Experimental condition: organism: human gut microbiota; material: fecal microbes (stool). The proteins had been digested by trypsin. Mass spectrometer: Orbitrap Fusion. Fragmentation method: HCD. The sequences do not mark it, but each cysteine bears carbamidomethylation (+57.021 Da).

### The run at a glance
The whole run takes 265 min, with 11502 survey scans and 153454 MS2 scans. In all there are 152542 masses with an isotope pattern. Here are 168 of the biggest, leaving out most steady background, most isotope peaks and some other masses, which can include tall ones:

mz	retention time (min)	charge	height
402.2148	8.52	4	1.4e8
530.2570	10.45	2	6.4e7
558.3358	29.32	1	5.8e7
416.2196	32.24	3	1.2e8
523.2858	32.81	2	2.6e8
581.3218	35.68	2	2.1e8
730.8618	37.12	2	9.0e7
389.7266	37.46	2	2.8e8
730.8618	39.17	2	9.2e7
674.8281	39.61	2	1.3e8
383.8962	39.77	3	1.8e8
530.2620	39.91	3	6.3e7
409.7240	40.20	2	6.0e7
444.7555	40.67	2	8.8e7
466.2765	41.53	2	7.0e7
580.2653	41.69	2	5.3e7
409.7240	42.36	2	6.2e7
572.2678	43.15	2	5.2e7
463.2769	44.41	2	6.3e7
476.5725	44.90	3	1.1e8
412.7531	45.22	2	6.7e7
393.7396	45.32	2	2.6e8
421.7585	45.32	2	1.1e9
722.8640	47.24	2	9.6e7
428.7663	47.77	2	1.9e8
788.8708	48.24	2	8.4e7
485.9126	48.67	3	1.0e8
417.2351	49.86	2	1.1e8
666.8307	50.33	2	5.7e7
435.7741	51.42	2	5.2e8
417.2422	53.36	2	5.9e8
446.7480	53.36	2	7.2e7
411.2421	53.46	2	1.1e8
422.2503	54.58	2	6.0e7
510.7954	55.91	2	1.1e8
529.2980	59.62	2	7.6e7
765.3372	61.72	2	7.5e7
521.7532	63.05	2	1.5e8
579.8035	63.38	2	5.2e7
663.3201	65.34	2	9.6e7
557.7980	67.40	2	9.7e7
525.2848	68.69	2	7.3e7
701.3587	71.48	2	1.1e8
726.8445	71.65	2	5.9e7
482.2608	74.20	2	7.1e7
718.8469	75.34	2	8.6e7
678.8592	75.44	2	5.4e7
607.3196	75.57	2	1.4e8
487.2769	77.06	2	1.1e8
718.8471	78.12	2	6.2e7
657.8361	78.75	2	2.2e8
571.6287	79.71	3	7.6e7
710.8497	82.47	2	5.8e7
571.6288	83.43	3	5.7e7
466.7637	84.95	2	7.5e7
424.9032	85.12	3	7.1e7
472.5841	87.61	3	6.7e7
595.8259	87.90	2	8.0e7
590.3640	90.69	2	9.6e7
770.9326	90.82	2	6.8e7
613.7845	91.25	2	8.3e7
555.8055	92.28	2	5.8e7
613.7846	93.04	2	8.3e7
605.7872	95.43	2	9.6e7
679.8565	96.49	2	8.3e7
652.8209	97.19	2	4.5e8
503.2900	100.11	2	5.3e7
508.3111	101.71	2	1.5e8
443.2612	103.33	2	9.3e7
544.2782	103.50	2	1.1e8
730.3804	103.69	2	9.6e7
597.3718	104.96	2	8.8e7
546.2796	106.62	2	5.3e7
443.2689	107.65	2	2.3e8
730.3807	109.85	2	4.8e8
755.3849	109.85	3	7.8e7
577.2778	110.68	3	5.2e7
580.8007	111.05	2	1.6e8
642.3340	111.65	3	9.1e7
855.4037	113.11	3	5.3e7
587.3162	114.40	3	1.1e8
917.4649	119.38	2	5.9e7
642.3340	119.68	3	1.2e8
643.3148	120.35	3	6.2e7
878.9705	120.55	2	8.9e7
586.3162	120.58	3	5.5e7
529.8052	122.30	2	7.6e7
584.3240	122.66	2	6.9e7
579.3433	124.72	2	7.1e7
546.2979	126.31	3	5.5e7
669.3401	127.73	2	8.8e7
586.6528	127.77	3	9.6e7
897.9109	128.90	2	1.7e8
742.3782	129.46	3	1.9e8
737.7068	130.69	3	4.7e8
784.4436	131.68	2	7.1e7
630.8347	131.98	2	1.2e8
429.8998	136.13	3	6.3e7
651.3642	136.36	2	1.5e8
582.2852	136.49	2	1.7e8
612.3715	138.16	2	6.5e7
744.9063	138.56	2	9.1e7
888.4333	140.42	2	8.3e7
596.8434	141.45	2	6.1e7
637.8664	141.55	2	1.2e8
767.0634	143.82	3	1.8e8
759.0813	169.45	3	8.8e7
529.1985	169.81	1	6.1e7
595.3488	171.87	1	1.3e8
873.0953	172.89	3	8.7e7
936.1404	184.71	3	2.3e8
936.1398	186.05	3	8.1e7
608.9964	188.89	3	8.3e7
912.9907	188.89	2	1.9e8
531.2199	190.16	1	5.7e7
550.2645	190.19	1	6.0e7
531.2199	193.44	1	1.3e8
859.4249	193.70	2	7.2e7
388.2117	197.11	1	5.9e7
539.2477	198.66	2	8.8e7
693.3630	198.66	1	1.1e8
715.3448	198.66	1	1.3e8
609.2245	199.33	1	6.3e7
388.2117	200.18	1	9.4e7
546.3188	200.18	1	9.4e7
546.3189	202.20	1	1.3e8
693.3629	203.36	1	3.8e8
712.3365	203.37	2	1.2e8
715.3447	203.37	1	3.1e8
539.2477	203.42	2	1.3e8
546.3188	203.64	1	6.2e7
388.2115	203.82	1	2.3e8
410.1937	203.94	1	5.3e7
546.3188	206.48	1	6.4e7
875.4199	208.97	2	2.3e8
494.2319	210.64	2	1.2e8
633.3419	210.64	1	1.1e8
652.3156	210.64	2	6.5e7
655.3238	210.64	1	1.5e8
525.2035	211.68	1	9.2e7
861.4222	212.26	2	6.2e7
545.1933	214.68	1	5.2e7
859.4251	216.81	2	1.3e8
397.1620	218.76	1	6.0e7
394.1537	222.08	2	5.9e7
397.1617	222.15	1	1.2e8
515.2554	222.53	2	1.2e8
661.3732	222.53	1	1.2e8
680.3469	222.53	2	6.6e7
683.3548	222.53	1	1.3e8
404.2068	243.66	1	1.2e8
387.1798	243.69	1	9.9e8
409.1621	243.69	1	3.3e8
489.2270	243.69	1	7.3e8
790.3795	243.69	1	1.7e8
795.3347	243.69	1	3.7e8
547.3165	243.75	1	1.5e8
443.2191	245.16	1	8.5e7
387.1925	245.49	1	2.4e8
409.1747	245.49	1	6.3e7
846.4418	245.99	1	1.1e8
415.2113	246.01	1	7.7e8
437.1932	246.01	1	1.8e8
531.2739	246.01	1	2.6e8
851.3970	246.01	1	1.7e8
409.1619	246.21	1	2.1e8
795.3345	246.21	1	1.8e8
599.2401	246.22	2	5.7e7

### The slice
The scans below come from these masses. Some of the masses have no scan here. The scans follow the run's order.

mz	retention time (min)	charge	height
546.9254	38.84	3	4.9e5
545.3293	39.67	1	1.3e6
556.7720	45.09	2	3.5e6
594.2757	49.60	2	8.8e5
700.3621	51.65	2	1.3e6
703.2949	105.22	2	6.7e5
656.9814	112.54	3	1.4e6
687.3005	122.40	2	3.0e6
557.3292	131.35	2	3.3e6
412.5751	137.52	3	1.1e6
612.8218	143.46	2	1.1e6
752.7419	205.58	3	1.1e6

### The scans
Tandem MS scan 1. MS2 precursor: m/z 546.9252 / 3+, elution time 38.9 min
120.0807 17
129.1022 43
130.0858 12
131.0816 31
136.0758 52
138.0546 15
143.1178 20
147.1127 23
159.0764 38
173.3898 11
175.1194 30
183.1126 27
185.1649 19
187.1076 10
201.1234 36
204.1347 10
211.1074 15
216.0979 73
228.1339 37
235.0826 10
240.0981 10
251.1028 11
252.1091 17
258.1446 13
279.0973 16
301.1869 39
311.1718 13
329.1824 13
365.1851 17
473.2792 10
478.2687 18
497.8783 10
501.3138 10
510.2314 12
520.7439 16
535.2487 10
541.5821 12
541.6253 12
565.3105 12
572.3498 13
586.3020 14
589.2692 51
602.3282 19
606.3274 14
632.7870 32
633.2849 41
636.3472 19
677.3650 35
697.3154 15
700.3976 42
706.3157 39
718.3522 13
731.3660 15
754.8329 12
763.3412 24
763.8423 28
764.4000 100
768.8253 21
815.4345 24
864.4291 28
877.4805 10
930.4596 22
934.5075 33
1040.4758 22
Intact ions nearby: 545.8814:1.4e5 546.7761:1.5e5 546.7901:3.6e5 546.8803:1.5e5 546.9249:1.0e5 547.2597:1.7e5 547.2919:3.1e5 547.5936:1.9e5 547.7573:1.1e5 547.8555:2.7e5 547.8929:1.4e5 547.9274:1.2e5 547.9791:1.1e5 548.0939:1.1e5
Identified fragments: 175.1194 is y1 +R; 473.2792 is y4 +QLG; 602.3282 is y5 +E; 731.3660 is y6 +E; 1040.4758 is y9 +GDH; 520.7439 is y9++; 589.2692 is y10++ +H; 632.7870 is y11++ +S; 706.3157 is y12++ +F; 763.3412 is y13++ +N; 228.1339 is b2 +LN; 697.3154 is y12-H2O++; 754.8329 is y13-NH3++; 211.1074 is b2-NH3; 120.0807 is F immonium; 633.2849 is y11++ isotope; 763.8423 is y13++ isotope
Candidate peptides:
1. LNFSHGDHEEQLGR 99%

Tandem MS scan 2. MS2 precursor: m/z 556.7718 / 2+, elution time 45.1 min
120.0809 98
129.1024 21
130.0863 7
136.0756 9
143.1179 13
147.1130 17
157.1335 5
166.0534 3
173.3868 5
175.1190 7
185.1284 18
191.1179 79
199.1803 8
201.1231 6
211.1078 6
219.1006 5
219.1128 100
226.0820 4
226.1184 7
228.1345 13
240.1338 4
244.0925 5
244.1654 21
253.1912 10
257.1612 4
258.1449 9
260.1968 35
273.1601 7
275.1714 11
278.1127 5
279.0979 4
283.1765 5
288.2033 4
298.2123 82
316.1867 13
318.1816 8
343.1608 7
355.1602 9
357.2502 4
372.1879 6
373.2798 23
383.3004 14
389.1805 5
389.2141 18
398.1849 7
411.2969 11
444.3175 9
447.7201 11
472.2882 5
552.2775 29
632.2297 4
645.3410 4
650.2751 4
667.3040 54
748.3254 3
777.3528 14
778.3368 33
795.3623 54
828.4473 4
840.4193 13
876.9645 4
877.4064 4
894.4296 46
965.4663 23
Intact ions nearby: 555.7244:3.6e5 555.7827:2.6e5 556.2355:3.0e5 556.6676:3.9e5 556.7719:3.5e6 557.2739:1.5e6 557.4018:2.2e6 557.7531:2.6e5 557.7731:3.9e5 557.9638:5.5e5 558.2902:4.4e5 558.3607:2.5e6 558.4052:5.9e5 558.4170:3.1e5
Identified fragments: 147.1130 is y1 +K; 275.1714 is y2 +Q; 389.2141 is y3 +N; 552.2775 is y4 +Y; 667.3040 is y5 +D; 795.3623 is y6 +Q; 398.1849 is y6++; 894.4296 is y7 +V; 447.7201 is y7++; 965.4663 is y8 +A; 219.1128 is b2 +FA; 318.1816 is b3 +V; 129.1024 is y1-H2O; 130.0863 is y1-NH3; 257.1612 is y2-H2O; 258.1449 is y2-NH3; 372.1879 is y3-NH3; 650.2751 is y5-NH3; 777.3528 is y6-H2O; 778.3368 is y6-NH3; 389.1805 is y6-H2O++; 877.4064 is y7-NH3; 191.1179 is a2; 228.1345 is internal VQ; 244.0925 is internal QD; 278.1127 is internal YN; 279.0979 is internal DY; 343.1608 is internal VQD; 120.0809 is F immonium; 136.0756 is Y immonium
Candidate peptides:
1. FAVQDYNQK 99%

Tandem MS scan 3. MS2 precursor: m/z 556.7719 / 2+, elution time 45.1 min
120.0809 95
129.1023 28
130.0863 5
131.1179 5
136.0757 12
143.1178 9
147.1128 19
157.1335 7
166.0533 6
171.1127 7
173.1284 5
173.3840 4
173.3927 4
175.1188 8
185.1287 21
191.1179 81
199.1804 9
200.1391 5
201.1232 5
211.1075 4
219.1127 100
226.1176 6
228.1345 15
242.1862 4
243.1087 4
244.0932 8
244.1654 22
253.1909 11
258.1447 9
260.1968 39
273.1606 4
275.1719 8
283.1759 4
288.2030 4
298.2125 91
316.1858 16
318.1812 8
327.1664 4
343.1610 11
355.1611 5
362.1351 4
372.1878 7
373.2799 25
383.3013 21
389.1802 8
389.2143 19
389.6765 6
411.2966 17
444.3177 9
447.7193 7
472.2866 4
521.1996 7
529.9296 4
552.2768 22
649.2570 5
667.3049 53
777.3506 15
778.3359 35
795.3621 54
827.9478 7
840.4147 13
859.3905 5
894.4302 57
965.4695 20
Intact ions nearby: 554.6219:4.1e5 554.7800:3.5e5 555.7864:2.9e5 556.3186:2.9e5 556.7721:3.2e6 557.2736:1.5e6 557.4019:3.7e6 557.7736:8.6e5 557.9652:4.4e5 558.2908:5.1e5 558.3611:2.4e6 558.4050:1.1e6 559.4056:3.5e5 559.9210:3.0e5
Same precursor as scan 2 and at about the same time. Recurring here: that scan's y2, y3, y4, y5, y6, y7, y7++ and y8.
Identified fragments: 147.1128 is y1 +K; 275.1719 is y2 +Q; 389.2143 is y3 +N; 552.2768 is y4 +Y; 667.3049 is y5 +D; 795.3621 is y6 +Q; 894.4302 is y7 +V; 447.7193 is y7++; 965.4695 is y8 +A; 219.1127 is b2 +FA; 318.1812 is b3 +V; 129.1023 is y1-H2O; 130.0863 is y1-NH3; 258.1447 is y2-NH3; 372.1878 is y3-NH3; 777.3506 is y6-H2O; 778.3359 is y6-NH3; 389.1802 is y6-H2O++; 191.1179 is a2; 143.1178 is internal AV-CO; 171.1127 is internal AV; 200.1391 is internal VQ-CO; 228.1345 is internal VQ; 243.1087 is internal NQ; 244.0932 is internal QD; 343.1610 is internal VQD; 521.1996 is internal QDYN; 120.0809 is F immonium; 136.0757 is Y immonium
Candidate peptides:
1. FAVQDYNQK 99%

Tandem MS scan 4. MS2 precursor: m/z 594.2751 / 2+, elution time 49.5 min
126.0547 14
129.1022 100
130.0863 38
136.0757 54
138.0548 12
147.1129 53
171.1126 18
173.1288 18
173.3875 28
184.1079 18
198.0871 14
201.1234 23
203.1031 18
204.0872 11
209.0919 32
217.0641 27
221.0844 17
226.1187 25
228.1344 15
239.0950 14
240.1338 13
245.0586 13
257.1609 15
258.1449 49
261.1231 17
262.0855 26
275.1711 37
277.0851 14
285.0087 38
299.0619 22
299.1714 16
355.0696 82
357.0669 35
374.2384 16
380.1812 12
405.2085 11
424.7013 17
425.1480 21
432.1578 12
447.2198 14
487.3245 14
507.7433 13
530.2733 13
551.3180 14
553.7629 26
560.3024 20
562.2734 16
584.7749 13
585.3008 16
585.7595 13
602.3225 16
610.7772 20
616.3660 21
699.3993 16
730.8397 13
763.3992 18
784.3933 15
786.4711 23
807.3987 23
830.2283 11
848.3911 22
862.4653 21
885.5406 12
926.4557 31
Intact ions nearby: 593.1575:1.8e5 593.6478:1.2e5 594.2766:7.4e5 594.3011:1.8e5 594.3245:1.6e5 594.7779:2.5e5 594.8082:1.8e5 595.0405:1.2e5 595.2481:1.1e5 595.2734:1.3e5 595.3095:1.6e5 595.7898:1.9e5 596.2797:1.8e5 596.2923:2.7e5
Identified fragments: 147.1129 is y1 +K; 275.1711 is y2 +Q; 374.2384 is y3 +V; 487.3245 is y4 +L; 616.3660 is y5 +E; 763.3992 is y6 +M(+15.99); 926.4557 is y7 +Y; 262.0855 is b2 +M(+15.99)N; 425.1480 is b3 +Y; 129.1022 is y1-H2O; 130.0863 is y1-NH3; 257.1609 is y2-H2O; 258.1449 is y2-NH3; 699.3993 is y6-CH4SO; 862.4653 is y7-CH4SO; 198.0871 is b2-CH4SO; 245.0586 is b2-NH3; 562.2734 is parent-CH4SO++; 585.7595 is parent-NH3++; 136.0757 is Y immonium
Candidate peptides:
1. M(+15.99)NYM(+15.99)ELVQK 99%
Apparently also in the isolation window: NKPTYAPHADSGNHVIIINADK (4+), giving 447.2198 is y4; 560.3024 is y5; 786.4711 is y7; 885.5406 is y8

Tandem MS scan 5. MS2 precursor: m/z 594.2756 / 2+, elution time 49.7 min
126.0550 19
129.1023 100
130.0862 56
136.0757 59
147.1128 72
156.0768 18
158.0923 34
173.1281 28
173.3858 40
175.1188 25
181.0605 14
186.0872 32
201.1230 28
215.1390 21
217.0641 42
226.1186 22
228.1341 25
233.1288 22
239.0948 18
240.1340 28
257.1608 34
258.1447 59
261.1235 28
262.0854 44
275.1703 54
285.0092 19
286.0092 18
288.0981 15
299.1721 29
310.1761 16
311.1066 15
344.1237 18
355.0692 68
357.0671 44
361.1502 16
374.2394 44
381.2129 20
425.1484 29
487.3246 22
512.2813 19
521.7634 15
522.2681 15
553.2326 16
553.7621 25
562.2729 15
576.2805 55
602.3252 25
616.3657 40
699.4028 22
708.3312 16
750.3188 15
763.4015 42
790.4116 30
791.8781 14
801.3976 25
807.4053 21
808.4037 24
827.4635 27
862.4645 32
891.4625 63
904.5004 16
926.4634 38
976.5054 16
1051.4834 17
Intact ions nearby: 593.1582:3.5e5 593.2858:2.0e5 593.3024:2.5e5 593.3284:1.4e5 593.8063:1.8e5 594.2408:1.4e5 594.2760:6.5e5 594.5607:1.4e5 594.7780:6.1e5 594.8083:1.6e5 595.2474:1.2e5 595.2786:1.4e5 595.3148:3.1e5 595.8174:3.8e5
The same precursor as scan 4 and at about the same time. The peaks in common include scan 4's b3, y1, y2, y3, y4, y5, y6 and y7.
Identified fragments: 147.1128 is y1 +K; 275.1703 is y2 +Q; 374.2394 is y3 +V; 487.3246 is y4 +L; 616.3657 is y5 +E; 763.4015 is y6 +M(+15.99); 926.4634 is y7 +Y; 262.0854 is b2 +M(+15.99)N; 425.1484 is b3 +Y; 129.1023 is y1-H2O; 130.0862 is y1-NH3; 257.1608 is y2-H2O; 258.1447 is y2-NH3; 699.4028 is y6-CH4SO; 862.4645 is y7-CH4SO; 976.5054 is y8-CH4SO; 361.1502 is b3-CH4SO; 562.2729 is parent-CH4SO++; 553.2326 is internal YM(+15.99)EL; 136.0757 is Y immonium
Candidate peptides:
1. M(+15.99)NYM(+15.99)ELVQK 99%

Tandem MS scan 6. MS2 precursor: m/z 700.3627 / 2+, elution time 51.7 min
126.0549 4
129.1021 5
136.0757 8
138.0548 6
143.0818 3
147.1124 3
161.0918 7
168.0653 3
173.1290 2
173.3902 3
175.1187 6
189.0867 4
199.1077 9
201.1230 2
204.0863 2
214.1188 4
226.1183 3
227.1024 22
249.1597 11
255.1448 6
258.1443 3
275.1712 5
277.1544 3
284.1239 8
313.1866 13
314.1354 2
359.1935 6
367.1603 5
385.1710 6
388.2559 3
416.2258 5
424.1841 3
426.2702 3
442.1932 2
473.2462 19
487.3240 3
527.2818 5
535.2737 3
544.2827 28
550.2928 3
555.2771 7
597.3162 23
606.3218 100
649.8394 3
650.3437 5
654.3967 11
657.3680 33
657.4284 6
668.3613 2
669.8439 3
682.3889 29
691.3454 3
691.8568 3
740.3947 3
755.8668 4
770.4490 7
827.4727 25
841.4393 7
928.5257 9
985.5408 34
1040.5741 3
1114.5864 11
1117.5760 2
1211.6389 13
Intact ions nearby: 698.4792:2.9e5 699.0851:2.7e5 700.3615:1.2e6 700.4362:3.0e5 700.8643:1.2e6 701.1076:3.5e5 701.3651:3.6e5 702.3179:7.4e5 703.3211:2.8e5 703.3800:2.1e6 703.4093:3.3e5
Identified fragments: 175.1187 is y1 +R; 416.2258 is y4 +GPS; 473.2462 is y5 +G; 544.2827 is y6 +A; 657.3680 is y7 +I; 770.4490 is y8 +I; 827.4727 is y9 +G; 928.5257 is y10 +T; 985.5408 is y11 +G; 1114.5864 is y12 +E; 1211.6389 is y13 +P; 606.3218 is y13++; 649.8394 is y14++ +S; 189.0867 is b2 +TS; 597.3162 is y13-H2O++; 161.0918 is a2; 258.1443 is a3; 199.1077 is internal PE-CO; 227.1024 is internal PE; 284.1239 is internal PEG; 314.1354 is internal SPE; 385.1710 is internal PEGT; 442.1932 is internal PEGTG; 555.2771 is internal PEGTGI
Candidate peptides:
1. TSPEGTGIIAGGPSR 99%

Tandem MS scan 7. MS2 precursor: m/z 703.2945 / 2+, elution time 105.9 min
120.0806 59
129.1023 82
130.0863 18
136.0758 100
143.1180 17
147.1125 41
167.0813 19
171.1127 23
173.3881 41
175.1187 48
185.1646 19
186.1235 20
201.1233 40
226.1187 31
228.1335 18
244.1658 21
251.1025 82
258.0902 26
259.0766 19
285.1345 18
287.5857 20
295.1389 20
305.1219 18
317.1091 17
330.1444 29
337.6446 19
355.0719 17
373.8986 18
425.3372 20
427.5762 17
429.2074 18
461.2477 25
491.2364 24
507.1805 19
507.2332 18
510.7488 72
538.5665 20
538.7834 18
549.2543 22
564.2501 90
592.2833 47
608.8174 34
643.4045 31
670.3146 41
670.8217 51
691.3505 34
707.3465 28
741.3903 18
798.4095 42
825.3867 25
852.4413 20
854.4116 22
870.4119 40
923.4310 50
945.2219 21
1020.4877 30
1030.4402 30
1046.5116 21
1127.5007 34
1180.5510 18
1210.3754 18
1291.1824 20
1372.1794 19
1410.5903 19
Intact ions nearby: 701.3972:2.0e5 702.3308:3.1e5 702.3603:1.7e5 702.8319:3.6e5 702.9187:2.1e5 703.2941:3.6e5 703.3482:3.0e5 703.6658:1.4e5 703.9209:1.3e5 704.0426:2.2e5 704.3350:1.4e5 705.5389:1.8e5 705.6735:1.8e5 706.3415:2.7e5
Identified fragments: 175.1187 is y1 +R; 507.2332 is y4 +GW(+31.99)G; 707.3465 is y6 +VT; 870.4119 is y7 +Y; 1030.4402 is y8 +C; 1127.5007 is y9 +P; 564.2501 is y9++; 251.1025 is a2; 136.0758 is Y immonium
Candidate peptides:
1. DYPCYVTGW(+31.99)GR 85%

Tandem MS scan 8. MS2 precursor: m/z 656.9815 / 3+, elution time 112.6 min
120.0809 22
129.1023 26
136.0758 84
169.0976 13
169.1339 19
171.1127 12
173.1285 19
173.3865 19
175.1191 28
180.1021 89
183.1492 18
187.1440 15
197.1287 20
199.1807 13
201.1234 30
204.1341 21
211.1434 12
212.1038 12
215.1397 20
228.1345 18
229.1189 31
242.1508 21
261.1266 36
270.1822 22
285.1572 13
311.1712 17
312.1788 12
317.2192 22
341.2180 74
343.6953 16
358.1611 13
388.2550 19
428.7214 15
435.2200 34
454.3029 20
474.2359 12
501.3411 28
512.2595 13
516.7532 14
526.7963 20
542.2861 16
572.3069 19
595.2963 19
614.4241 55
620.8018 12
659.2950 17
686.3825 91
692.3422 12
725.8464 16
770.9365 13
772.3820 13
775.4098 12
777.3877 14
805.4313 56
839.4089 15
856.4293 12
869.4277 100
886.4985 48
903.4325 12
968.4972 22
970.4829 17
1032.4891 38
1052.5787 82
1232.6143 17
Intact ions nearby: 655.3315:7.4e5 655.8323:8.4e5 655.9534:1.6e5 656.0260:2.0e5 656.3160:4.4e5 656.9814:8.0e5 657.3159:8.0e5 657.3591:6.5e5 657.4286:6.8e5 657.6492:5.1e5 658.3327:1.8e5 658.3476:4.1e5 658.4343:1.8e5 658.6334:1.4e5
Identified fragments: 175.1191 is y1 +R; 312.1788 is y2 +H; 512.2595 is y4 +EA; 659.2950 is y5 +M(+15.99); 772.3820 is y6 +I; 869.4277 is y7 +P; 435.2200 is y7++; 1032.4891 is y8 +Y; 516.7532 is y8++; 1232.6143 is y10 +SL; 725.8464 is y12++ +AM(+15.99); 242.1508 is b3 +AGL; 595.2963 is y5-CH4SO; 805.4313 is y7-CH4SO; 968.4972 is y8-CH4SO; 285.1572 is internal GLN; 136.0758 is Y immonium
Candidate peptides:
1. AGLNYAM(+15.99)SLYPIM(+15.99)EAHR 99%

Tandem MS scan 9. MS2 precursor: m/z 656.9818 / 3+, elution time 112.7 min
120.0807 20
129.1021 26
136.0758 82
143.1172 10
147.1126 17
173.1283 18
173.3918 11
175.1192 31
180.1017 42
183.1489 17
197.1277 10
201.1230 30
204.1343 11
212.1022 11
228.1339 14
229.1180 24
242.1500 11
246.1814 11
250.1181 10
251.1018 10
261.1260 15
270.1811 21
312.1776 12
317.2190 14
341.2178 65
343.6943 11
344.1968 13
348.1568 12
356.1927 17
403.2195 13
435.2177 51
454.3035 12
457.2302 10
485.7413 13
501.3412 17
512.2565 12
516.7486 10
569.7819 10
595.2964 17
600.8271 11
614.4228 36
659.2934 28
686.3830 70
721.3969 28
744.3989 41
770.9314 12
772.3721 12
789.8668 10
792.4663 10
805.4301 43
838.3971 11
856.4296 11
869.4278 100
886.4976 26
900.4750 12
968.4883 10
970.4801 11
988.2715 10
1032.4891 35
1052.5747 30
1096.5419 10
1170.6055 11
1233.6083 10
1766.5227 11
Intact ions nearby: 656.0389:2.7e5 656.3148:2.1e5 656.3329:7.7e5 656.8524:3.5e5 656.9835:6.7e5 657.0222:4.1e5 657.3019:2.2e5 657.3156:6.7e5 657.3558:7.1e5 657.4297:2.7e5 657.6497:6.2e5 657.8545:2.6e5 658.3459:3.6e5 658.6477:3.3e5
The same precursor as scan 8 and at about the same time. Shared peaks include that scan's y2, y4, y5, y6, y7, y7++, y8 and y8++.
Identified fragments: 175.1192 is y1 +R; 312.1776 is y2 +H; 512.2565 is y4 +EA; 659.2934 is y5 +M(+15.99); 772.3721 is y6 +I; 869.4278 is y7 +P; 435.2177 is y7++; 1032.4891 is y8 +Y; 516.7486 is y8++; 242.1500 is b3 +AGL; 356.1927 is b4 +N; 595.2964 is y5-CH4SO; 805.4301 is y7-CH4SO; 403.2195 is y7-CH4SO++; 968.4883 is y8-CH4SO; 348.1568 is internal M(+15.99)SL; 136.0758 is Y immonium
Candidate peptides:
1. AGLNYAM(+15.99)SLYPIM(+15.99)EAHR 99%

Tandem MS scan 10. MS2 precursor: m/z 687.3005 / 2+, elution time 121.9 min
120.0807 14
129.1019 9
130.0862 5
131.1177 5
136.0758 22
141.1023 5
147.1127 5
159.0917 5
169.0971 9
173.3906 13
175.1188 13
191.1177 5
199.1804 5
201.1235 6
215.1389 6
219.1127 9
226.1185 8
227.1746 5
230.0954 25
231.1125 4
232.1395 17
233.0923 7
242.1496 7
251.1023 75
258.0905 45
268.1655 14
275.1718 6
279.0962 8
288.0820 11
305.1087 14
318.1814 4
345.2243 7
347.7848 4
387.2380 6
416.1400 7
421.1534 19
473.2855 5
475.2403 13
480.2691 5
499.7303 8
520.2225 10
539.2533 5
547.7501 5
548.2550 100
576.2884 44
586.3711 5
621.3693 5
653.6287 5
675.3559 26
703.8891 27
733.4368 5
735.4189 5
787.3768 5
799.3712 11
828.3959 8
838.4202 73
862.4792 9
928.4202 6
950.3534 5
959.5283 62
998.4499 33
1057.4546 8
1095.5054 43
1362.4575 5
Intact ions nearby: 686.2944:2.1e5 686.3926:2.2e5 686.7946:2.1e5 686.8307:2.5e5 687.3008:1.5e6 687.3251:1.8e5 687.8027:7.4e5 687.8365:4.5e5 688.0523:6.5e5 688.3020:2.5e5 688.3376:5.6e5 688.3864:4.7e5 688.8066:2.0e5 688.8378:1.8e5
Against scan 7, the neutral mass is about 31.99 Da lighter. Shared peaks include scan 7's y1. Moved by the same mass: that scan's y4 to 475.2403, y6 to 675.3559, y7 to 838.4202, y8 to 998.4499, y9 to 1095.5054.
Identified fragments: 175.1188 is y1 +R; 232.1395 is y2 +G; 475.2403 is y4 +GW; 576.2884 is y5 +T; 675.3559 is y6 +V; 838.4202 is y7 +Y; 998.4499 is y8 +C; 499.7303 is y8++; 1095.5054 is y9 +P; 548.2550 is y9++; 279.0962 is b2 +DY; 539.2533 is y9-H2O++; 251.1023 is a2; 201.1235 is internal VT; 230.0954 is internal PC-CO; 258.0905 is internal PC; 421.1534 is internal YPC; 520.2225 is internal PCYV; 136.0758 is Y immonium; 159.0917 is W immonium
Candidate peptides:
1. DYPCYVTGWGR 99%

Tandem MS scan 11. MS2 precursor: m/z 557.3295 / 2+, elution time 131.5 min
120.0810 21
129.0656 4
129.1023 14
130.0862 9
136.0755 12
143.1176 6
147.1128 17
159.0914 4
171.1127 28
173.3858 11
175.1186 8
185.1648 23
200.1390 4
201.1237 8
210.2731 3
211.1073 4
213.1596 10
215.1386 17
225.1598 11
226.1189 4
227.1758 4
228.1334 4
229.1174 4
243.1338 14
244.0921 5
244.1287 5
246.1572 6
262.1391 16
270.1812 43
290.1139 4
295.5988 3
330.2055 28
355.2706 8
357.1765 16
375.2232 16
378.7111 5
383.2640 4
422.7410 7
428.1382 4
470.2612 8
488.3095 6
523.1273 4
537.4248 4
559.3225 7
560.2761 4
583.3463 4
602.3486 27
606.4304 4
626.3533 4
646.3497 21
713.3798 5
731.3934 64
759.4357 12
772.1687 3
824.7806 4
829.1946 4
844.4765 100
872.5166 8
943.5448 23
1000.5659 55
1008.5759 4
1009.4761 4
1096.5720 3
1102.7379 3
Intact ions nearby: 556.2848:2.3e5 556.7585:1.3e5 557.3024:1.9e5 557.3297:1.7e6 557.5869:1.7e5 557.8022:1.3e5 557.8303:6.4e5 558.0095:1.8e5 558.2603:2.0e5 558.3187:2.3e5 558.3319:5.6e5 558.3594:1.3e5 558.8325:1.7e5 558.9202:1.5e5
Identified fragments: 147.1128 is y1 +K; 262.1391 is y2 +D; 375.2232 is y3 +L; 488.3095 is y4 +L; 602.3486 is y5 +N; 731.3934 is y6 +E; 844.4765 is y7 +I; 422.7410 is y7++; 943.5448 is y8 +V; 1000.5659 is y9 +G; 171.1127 is b2 +LG; 270.1812 is b3 +V; 383.2640 is b4 +I; 626.3533 is b6 +EN; 129.1023 is y1-H2O; 130.0862 is y1-NH3; 244.1287 is y2-H2O; 713.3798 is y6-H2O; 143.1176 is a2; 355.2706 is a4; 185.1648 is internal VI-CO; 200.1390 is internal NL-CO; 201.1237 is internal LD-CO; 213.1596 is internal VI; 215.1386 is internal IE-CO; 227.1758 is internal LL; 228.1334 is internal NL; 229.1174 is internal LD; 243.1338 is internal IE; 244.0921 is internal EN; 357.1765 is internal IEN; 470.2612 is internal IENL
Candidate peptides:
1. LGVIENLLDK 99%

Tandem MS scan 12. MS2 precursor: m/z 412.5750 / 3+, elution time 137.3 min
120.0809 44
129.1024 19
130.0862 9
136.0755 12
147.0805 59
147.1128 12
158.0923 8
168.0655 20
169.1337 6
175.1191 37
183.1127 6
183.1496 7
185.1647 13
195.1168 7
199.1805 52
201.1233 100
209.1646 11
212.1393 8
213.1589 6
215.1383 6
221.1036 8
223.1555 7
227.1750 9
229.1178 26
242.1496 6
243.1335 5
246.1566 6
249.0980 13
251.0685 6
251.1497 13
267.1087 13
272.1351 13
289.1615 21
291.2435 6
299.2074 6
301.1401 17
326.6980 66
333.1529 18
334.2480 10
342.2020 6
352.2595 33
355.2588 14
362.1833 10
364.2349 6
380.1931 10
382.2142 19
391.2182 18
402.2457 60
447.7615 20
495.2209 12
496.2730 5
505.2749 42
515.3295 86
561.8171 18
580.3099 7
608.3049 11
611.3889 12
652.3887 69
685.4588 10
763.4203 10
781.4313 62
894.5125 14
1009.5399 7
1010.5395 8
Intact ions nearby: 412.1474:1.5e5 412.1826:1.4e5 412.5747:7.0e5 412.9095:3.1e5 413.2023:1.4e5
Identified fragments: 147.1128 is y1 +K; 781.4313 is y6; 391.2182 is y6++; 894.5125 is y7 +I; 447.7615 is y7++; 1009.5399 is y8 +D; 505.2749 is y8++; 561.8171 is y9++ +I; 227.1750 is b2 +II; 342.2020 is b3 +D; 129.1024 is y1-H2O; 130.0862 is y1-NH3; 763.4203 is y6-H2O; 382.2142 is y6-H2O++; 496.2730 is y8-H2O++; 209.1646 is b2-H2O; 199.1805 is a2; 120.0809 is F immonium; 1010.5395 is y8 isotope
Candidate peptides:
1. IIDIFMKDLK 70%

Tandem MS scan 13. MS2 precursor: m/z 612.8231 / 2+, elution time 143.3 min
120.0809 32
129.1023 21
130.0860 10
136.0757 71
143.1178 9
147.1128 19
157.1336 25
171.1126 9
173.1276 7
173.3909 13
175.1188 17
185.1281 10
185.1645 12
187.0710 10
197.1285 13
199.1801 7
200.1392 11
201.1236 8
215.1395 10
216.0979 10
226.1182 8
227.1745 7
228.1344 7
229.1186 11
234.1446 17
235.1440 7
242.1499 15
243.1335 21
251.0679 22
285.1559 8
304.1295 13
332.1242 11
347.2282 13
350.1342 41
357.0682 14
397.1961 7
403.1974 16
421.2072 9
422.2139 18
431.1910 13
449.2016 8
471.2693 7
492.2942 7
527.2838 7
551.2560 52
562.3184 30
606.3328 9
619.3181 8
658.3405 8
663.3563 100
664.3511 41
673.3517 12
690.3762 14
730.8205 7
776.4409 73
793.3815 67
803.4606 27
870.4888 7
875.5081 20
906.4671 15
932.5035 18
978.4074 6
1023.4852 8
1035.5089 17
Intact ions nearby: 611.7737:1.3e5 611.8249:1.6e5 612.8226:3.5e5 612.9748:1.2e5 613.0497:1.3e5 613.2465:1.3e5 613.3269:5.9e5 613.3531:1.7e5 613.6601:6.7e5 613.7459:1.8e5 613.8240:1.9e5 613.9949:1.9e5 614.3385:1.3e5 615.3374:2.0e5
Identified fragments: 175.1188 is y1 +R; 492.2942 is y4 +LFG; 606.3328 is y5 +N; 663.3563 is y6 +G; 776.4409 is y7 +I; 875.5081 is y8 +V; 187.0710 is b2 +EG; 350.1342 is b3 +Y; 449.2016 is b4 +V; 332.1242 is b3-H2O; 431.1910 is b4-H2O; 421.2072 is a4; 285.1559 is internal IGN; 120.0809 is F immonium; 136.0757 is Y immonium
Candidate peptides:
1. EGYVIGNLFGR 99%

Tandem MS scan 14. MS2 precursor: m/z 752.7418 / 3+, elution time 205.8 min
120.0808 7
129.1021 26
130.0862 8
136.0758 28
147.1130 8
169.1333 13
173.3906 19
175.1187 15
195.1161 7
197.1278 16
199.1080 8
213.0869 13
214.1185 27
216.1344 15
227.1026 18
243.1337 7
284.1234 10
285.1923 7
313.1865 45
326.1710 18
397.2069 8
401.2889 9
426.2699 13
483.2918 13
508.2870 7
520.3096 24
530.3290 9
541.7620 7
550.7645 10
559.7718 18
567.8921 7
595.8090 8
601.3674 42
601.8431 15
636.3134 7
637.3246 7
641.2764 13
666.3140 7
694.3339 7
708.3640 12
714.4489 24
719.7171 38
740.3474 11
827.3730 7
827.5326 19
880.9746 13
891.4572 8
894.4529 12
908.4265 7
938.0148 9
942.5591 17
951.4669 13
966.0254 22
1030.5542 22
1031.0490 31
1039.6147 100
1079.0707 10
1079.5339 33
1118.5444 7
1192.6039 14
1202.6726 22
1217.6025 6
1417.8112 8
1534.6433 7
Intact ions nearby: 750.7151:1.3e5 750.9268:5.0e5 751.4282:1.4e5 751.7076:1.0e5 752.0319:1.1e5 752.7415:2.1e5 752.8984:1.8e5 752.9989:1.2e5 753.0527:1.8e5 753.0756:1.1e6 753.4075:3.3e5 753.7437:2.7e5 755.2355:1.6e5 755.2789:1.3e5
Identified fragments: 175.1187 is y1 +R; 401.2889 is y3 +LL; 530.3290 is y4 +E; 601.3674 is y5 +A; 714.4489 is y6 +I; 827.5326 is y7 +L; 942.5591 is y8 +D; 1039.6147 is y9 +P; 520.3096 is y9++; 1202.6726 is y10 +Y; 601.8431 is y10++; 1417.8112 is y12 +SK; 880.9746 is y15++ +EDV; 966.0254 is y17++ +GL; 1030.5542 is y18++ +E; 1079.0707 is y19++ +P; 719.7171 is y19+++; 197.1278 is b2 +VP; 326.1710 is b3 +E; 740.3474 is b7; 1217.6025 is b11; 908.4265 is b9-H2O; 169.1333 is a2; 199.1080 is internal PE-CO; 213.0869 is internal PD; 216.1344 is internal SK; 227.1026 is internal PE; 243.1337 is internal LE; 284.1234 is internal PEG; 397.2069 is internal PEGL; 641.2764 is internal PEGLED; 136.0758 is Y immonium; 1031.0490 is y18++ isotope
Candidate peptides:
1. VPEGLEDVSKYPDLIAELLR 99%

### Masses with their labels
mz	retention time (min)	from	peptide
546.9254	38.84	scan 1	LNFSHGDHEEQLGR
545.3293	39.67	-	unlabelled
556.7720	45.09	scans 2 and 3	FAVQDYNQK
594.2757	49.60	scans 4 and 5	M(+15.99)NYM(+15.99)ELVQK
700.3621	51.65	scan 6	TSPEGTGIIAGGPSR
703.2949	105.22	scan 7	DYPCYVTGW(+31.99)GR
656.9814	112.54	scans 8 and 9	AGLNYAM(+15.99)SLYPIM(+15.99)EAHR
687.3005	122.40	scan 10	DYPCYVTGWGR
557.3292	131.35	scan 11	LGVIENLLDK
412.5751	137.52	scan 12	IIDIFMKDLK (uncertain)
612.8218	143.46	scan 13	EGYVIGNLFGR
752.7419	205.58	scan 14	VPEGLEDVSKYPDLIAELLR